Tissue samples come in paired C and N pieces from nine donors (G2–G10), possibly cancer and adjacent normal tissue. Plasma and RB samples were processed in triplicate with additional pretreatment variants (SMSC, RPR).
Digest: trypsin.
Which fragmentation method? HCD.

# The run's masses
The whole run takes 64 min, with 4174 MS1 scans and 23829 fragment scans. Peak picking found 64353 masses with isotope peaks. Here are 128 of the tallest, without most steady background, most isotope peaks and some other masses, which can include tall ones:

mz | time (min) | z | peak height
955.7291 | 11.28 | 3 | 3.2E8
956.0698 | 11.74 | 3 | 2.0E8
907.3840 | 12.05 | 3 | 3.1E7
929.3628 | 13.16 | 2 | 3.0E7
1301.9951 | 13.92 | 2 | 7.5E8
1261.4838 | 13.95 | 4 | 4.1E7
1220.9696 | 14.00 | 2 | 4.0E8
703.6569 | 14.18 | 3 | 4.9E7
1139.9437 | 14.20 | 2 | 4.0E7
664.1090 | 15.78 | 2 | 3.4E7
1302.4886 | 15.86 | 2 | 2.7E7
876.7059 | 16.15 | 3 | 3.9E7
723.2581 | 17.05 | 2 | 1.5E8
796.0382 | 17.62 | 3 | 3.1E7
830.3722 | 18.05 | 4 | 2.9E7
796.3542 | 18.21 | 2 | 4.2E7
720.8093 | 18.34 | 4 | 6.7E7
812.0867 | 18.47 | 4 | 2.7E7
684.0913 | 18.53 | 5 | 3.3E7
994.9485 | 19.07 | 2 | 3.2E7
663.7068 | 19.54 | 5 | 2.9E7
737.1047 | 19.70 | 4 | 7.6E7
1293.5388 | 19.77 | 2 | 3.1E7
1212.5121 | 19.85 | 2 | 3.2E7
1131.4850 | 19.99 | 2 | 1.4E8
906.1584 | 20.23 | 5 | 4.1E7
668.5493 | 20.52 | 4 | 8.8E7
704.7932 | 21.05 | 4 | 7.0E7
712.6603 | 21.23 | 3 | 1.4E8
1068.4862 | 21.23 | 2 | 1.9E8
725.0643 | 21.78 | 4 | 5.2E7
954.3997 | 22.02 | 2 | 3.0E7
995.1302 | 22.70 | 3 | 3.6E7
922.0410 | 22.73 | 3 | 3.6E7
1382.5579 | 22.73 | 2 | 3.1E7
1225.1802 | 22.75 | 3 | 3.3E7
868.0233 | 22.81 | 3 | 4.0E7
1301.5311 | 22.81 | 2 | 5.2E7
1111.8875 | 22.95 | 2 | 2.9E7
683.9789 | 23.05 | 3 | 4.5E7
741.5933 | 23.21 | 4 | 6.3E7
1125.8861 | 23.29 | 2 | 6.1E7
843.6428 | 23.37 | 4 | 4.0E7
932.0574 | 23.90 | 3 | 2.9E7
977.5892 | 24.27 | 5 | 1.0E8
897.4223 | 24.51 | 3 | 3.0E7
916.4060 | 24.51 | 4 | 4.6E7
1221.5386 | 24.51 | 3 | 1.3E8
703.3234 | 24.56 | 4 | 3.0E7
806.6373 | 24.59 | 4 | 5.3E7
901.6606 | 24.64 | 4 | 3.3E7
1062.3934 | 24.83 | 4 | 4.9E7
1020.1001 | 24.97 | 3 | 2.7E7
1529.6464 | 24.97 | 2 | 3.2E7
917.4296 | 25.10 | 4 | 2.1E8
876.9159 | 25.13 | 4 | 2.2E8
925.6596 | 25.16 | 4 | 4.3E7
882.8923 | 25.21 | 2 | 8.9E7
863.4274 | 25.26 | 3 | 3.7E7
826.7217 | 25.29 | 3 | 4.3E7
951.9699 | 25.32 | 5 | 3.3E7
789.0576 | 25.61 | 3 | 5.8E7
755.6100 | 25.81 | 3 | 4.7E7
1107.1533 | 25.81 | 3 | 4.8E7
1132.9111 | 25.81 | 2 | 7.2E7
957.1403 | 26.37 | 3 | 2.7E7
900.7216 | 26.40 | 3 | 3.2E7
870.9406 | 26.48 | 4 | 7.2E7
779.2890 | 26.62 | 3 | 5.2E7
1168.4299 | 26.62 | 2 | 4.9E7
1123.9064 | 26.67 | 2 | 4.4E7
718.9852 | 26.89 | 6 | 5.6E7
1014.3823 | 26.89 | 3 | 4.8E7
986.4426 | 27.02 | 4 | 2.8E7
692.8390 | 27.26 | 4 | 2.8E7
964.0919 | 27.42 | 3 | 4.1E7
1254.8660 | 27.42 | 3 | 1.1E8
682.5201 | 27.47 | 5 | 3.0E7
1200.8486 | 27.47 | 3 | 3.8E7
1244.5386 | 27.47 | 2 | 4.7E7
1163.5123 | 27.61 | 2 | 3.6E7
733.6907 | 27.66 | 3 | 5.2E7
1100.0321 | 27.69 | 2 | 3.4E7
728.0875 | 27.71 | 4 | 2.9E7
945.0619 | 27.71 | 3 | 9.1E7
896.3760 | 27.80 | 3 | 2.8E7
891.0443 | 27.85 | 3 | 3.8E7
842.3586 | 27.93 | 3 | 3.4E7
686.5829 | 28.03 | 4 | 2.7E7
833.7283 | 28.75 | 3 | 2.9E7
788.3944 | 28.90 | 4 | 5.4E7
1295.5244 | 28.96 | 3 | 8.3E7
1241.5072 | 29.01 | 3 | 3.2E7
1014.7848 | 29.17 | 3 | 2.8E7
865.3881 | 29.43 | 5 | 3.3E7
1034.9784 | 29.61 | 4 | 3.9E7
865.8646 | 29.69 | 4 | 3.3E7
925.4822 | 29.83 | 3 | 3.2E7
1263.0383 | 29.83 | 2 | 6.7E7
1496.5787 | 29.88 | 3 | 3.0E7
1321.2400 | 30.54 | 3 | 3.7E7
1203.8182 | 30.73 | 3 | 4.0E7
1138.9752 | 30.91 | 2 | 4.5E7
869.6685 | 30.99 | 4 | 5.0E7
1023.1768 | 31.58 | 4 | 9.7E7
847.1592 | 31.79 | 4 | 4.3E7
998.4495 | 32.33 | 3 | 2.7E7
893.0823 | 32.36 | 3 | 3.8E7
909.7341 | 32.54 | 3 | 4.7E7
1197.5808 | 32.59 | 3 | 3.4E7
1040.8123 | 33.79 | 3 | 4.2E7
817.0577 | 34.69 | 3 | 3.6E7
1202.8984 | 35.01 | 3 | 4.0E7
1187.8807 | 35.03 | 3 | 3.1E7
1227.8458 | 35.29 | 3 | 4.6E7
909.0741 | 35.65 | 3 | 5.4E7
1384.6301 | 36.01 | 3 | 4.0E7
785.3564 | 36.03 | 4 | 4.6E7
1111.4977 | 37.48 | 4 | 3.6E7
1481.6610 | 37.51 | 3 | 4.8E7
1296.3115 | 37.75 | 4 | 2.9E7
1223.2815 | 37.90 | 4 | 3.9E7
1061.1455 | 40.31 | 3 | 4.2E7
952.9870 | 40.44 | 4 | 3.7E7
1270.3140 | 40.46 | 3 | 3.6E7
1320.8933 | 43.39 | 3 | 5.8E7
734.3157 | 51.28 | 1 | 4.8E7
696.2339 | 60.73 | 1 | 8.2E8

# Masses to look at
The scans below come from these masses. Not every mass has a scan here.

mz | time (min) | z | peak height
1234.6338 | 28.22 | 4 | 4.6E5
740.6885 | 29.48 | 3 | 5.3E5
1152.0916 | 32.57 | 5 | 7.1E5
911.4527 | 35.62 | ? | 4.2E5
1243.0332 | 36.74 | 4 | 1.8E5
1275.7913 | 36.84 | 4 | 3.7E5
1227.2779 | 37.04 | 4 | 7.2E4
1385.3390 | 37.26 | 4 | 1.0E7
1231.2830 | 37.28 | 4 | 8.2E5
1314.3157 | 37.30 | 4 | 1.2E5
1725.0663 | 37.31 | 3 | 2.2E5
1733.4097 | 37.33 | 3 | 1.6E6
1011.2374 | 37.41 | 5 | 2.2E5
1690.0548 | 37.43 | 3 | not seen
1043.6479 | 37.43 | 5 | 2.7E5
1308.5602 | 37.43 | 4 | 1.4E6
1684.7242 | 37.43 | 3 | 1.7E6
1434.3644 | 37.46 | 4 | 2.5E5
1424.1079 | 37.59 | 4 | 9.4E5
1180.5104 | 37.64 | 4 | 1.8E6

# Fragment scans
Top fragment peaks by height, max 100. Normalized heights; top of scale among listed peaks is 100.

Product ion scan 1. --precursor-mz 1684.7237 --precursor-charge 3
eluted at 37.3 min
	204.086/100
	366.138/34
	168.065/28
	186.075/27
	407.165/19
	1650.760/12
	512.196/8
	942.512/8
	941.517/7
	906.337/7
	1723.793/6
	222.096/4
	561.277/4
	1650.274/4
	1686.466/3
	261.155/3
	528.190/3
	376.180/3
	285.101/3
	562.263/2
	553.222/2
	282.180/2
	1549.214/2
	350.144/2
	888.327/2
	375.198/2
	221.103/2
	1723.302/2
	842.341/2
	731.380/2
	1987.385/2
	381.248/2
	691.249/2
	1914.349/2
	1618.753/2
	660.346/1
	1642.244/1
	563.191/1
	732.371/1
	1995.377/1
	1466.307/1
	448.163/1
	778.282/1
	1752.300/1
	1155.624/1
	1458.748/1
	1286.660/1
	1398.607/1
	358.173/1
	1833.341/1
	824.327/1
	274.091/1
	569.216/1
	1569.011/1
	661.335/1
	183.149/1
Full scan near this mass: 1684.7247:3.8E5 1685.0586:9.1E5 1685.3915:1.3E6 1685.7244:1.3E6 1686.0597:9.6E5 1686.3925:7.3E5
Hits: no reliable match

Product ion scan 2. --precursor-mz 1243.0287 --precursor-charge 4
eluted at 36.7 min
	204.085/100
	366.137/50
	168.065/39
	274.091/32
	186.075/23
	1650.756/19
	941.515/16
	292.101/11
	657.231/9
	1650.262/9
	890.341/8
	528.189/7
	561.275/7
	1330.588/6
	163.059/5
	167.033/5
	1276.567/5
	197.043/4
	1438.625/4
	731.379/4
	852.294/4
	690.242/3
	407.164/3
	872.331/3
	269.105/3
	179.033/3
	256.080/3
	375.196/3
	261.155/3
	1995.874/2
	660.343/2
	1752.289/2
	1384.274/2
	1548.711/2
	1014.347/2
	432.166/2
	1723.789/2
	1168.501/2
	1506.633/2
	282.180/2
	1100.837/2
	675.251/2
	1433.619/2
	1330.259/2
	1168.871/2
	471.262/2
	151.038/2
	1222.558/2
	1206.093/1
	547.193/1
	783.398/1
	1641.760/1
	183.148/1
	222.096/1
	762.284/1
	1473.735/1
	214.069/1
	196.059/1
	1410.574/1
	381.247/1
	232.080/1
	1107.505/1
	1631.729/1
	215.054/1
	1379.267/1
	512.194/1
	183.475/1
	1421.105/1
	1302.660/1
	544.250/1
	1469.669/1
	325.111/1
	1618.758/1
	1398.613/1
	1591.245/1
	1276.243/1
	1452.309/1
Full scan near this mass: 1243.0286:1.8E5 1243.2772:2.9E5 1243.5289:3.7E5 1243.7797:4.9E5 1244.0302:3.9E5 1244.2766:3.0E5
Hits:
1. MHYDQSQPPYYNVTAM(ox)NVPIAVWNGGK plus an N-glycan near 1873 Da; its composition is open, probability 90%
What each peak is:
204.085: HexNAc
366.137: HexHexNAc
168.065: HexNAc-2H2O
274.091: NeuAc-H2O
186.075: HexNAc-H2O
1650.756: Y1++ iso1
941.515: y9+
292.101: NeuAc
657.231: HexHexNAcNeuAc
1650.262: Y1++
890.341: b7+
528.189: Hex2HexNAc
561.275: y5+
1438.625: b25-NH3++
731.379: y7+
872.331: b7-H2O+
269.105: b2+
375.196: y4+
261.155: y3+
660.343: y6+
1548.711: Y0++
432.166: b3+
282.180: int(PIA)
675.251: b5+
471.262: y9++
547.193: b4+
762.284: b6+
1473.735: y14+
1410.574: b11+
381.247: int(VPIA)
544.250: y5-NH3+

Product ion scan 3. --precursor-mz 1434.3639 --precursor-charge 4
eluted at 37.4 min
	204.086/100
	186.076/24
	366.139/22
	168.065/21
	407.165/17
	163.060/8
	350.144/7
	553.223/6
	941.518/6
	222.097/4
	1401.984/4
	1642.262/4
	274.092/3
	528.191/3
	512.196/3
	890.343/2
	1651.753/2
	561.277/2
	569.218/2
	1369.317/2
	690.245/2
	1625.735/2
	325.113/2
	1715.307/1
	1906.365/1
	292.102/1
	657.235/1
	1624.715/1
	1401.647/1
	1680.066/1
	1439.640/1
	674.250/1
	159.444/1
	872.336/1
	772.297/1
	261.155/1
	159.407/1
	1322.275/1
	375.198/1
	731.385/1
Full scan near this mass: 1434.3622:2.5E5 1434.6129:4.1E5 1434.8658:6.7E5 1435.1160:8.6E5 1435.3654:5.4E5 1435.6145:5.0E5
Hits: no confident match

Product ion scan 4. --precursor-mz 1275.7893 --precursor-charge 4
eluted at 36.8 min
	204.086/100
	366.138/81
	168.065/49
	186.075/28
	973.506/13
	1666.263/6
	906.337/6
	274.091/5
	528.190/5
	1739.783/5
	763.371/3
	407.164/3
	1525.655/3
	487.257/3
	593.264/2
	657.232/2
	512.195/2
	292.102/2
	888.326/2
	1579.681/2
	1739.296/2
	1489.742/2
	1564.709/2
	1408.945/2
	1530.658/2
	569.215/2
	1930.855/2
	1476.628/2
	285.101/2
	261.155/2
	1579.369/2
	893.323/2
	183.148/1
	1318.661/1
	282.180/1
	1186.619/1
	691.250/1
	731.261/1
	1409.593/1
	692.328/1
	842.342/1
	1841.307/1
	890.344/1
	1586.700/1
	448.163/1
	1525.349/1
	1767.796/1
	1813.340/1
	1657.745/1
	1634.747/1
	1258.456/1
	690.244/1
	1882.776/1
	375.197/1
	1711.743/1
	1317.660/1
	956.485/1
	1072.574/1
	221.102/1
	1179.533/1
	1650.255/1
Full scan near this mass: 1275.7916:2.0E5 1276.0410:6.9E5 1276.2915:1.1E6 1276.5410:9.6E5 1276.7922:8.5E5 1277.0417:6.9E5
Hits: none found

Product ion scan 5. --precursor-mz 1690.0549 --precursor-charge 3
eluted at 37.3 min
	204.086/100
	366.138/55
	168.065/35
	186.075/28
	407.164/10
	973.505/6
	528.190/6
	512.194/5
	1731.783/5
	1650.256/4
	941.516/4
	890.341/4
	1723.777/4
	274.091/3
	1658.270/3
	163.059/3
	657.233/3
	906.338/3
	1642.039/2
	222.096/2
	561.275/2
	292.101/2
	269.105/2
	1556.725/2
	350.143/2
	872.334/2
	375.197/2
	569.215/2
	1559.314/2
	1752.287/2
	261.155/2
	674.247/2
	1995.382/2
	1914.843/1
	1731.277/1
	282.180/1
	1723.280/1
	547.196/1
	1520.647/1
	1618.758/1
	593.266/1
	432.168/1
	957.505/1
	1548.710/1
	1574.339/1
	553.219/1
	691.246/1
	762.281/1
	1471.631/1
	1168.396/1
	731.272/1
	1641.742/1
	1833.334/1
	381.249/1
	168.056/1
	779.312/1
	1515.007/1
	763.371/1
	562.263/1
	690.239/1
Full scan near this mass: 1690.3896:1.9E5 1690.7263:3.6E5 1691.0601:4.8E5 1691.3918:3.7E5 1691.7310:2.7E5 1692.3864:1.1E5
Hits:
1. MHYDQSQPPYYNVTAM(ox)NVPIAVWNGGK, glycosylated (about 1972 Da of glycan, composition uncertain), probability 90%
What each peak is:
204.086: HexNAc
366.138: HexHexNAc
168.065: HexNAc-2H2O
186.075: HexNAc-H2O
528.190: Hex2HexNAc
512.194: HexHexNAcFuc
1650.256: Y1++
941.516: y9+
890.341: b7+
1723.777: Y1+Fuc++ iso1
561.275: y5+
269.105: b2+
872.334: b7-H2O+
375.197: y4+
261.155: y3+
282.180: int(PIA)
1723.280: Y1+Fuc++
547.196: b4+
432.168: b3+
1548.710: Y0++
762.281: b6+
381.249: int(VPIA)

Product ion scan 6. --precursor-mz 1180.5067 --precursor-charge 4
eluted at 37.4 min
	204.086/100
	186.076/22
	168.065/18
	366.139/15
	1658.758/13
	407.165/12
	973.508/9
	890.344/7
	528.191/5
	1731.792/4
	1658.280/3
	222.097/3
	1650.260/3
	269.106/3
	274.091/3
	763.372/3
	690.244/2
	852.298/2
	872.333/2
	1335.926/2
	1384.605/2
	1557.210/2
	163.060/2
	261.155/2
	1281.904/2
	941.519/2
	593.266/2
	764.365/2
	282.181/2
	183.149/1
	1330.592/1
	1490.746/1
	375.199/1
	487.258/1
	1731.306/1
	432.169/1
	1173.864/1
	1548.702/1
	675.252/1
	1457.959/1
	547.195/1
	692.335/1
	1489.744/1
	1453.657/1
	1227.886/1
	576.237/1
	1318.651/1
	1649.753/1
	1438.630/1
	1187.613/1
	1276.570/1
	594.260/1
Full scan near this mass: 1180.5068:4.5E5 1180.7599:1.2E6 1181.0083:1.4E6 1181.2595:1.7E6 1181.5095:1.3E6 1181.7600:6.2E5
Hits: no peptide assigned

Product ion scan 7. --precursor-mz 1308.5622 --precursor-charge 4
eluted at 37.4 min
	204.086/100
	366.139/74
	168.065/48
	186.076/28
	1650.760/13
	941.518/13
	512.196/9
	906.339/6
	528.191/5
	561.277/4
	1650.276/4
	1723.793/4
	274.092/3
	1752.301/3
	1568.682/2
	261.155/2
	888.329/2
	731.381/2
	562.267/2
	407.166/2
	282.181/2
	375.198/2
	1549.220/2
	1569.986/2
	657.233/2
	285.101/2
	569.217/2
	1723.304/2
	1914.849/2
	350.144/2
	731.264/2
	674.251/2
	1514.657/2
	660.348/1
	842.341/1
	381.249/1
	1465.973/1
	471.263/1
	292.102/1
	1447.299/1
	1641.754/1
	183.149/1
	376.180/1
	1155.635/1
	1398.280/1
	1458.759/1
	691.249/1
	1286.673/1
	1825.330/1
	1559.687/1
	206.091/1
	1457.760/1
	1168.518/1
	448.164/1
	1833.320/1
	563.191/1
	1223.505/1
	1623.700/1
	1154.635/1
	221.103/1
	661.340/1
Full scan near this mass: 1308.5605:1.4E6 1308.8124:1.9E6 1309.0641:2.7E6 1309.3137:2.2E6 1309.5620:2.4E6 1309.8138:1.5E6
Hits: no reliable match

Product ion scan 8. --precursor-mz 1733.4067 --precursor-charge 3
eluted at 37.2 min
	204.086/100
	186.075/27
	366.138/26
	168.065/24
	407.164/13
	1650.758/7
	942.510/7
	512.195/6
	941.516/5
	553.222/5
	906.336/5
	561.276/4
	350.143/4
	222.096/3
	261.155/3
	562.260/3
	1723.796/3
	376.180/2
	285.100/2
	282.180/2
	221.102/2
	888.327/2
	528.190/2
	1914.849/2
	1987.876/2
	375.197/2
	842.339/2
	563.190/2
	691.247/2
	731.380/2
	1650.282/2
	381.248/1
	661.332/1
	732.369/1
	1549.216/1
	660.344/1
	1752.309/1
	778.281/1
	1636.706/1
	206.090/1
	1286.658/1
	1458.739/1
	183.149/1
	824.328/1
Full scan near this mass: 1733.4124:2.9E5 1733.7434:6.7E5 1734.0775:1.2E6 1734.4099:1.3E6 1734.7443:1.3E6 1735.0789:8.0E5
Hits: unidentified

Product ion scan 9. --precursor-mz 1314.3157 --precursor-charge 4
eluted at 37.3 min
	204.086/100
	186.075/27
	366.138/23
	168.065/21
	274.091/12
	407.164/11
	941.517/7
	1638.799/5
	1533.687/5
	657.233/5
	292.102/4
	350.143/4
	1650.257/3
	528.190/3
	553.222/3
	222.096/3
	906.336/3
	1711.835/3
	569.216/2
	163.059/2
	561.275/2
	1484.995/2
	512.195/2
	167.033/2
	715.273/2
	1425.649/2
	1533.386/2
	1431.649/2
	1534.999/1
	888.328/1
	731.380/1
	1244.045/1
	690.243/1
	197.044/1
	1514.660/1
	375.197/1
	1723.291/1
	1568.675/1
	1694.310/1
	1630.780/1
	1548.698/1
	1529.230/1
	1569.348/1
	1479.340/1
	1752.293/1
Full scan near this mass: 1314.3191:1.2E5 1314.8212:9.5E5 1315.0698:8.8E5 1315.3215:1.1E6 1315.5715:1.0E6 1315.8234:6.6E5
Hits: no confident match

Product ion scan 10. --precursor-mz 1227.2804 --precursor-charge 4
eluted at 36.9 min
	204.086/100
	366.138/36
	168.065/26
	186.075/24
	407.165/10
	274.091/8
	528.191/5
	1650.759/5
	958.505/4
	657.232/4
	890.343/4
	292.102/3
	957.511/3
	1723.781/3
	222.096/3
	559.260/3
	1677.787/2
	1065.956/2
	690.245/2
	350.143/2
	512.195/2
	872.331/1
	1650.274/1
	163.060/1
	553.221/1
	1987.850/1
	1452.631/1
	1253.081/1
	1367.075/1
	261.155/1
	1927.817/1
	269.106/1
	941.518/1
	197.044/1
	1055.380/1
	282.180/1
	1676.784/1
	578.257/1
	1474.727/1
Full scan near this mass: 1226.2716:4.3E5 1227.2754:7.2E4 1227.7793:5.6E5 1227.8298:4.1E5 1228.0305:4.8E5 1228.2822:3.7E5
Hits: no confident match

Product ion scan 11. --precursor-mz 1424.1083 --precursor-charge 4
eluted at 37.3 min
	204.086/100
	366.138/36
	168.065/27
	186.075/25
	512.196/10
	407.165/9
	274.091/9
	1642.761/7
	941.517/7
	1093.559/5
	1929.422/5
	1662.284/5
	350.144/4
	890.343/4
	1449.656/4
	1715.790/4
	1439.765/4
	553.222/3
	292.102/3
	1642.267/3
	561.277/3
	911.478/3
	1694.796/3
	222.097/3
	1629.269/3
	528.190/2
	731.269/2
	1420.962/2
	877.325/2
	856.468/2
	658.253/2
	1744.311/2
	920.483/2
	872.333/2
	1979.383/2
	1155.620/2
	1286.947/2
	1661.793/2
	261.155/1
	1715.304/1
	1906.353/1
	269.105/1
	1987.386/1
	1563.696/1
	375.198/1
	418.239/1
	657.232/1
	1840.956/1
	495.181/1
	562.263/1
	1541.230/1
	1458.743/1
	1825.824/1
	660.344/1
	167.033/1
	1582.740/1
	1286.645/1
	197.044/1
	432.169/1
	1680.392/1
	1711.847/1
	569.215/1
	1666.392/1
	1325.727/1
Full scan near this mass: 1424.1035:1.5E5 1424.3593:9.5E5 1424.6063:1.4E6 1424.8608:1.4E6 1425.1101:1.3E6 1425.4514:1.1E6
Hits: unidentified

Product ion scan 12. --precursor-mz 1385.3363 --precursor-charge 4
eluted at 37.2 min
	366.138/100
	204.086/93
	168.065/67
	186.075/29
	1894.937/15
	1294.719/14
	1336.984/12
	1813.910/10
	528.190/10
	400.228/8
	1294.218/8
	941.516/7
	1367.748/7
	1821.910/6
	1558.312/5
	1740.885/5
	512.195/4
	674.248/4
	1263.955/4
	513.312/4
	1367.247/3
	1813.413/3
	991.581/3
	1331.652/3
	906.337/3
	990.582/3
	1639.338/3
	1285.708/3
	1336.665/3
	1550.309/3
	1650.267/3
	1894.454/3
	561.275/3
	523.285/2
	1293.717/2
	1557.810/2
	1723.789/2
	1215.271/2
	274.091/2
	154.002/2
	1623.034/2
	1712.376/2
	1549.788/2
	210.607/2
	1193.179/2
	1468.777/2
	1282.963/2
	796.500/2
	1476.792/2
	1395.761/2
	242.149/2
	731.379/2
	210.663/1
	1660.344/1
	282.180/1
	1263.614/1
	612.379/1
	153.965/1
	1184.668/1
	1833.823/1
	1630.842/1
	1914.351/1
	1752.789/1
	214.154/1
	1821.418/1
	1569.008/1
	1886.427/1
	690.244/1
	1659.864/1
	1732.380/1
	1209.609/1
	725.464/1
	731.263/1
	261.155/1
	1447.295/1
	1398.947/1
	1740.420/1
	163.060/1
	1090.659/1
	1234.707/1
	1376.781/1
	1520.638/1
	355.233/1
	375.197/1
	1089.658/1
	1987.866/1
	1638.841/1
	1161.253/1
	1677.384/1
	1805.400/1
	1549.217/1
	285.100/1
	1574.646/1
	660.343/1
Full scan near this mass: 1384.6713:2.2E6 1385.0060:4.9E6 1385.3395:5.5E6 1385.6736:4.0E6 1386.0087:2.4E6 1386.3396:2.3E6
Hits: no peptide assigned

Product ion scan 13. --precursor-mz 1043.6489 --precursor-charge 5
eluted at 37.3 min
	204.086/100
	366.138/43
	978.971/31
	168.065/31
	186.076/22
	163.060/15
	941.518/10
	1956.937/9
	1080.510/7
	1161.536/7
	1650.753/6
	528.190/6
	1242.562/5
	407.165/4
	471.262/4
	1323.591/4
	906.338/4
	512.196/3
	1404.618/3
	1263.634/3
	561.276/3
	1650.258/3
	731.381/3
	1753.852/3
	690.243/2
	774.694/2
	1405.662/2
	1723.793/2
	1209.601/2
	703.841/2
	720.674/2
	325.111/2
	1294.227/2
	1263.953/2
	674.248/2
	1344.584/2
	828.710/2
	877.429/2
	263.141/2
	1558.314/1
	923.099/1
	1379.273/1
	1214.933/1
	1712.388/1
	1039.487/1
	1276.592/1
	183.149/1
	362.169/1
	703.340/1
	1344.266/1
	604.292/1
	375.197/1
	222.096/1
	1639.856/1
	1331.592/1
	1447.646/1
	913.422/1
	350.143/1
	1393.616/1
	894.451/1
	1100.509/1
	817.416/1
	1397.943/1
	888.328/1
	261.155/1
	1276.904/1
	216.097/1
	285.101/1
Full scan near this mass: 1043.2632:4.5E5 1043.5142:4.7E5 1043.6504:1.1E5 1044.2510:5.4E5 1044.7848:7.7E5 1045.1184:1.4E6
Hits: unidentified

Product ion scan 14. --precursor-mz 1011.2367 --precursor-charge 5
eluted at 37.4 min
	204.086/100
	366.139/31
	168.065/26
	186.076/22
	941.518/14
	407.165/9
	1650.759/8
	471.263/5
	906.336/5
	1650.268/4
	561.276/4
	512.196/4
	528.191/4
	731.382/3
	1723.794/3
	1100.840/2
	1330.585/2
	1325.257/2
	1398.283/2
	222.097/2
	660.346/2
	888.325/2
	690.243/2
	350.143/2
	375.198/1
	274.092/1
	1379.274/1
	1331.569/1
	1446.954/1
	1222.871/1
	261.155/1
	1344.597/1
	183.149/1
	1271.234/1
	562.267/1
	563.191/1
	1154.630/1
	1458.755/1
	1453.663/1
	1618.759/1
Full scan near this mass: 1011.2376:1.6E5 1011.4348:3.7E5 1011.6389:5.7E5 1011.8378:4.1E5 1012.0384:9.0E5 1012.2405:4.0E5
Hits: no confident match

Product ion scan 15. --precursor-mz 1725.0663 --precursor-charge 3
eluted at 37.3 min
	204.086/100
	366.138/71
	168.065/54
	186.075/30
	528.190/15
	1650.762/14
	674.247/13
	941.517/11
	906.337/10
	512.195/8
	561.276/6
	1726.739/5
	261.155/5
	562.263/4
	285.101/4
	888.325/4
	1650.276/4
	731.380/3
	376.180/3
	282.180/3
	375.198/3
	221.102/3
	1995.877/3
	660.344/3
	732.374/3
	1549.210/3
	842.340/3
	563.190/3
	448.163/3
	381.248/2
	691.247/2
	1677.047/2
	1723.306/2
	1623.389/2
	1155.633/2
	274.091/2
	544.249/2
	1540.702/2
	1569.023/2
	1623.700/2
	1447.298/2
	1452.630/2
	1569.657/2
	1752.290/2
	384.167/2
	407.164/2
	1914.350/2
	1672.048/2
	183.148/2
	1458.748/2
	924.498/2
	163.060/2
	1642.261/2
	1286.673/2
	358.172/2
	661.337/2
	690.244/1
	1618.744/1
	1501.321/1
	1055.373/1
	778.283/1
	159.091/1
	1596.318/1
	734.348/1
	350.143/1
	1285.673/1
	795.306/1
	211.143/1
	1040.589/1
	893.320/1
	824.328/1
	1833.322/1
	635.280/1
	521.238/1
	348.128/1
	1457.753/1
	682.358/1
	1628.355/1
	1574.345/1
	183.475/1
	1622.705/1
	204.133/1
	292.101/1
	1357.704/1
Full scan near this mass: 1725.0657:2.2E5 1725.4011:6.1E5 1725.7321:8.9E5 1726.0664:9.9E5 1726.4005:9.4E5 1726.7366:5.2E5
Hits: no reliable match

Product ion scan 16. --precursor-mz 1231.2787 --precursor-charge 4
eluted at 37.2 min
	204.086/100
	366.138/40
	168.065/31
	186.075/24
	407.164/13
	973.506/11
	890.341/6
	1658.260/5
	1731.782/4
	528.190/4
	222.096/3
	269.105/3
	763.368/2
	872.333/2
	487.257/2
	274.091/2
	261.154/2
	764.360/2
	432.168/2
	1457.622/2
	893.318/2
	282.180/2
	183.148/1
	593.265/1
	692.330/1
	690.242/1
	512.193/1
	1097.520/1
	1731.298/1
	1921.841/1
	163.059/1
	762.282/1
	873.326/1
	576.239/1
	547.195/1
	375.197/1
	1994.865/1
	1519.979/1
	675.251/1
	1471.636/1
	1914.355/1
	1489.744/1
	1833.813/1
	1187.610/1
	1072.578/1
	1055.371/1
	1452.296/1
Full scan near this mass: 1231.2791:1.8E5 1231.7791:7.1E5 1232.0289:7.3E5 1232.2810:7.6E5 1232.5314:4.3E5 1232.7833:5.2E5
Hits: unassigned

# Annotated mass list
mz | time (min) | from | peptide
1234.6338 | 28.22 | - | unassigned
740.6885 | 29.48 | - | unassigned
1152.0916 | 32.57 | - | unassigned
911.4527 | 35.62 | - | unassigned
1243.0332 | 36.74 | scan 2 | MHYDQSQPPYYNVTAM(ox)NVPIAVWNGGK plus an N-glycan near 1873 Da; its composition is open
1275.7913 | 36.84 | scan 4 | unassigned
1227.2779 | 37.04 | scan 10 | unassigned
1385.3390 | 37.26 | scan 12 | unassigned
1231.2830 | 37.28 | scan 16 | unassigned
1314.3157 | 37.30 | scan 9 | unassigned
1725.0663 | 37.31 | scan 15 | unassigned
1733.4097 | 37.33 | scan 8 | unassigned
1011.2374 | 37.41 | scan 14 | unassigned
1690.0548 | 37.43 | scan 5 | MHYDQSQPPYYNVTAM(ox)NVPIAVWNGGK, glycosylated (about 1972 Da of glycan, composition uncertain)
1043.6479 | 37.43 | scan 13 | unassigned
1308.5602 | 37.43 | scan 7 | unassigned
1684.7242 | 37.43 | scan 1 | unassigned
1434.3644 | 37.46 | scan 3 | unassigned
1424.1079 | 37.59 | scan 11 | unassigned
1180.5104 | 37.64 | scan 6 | unassigned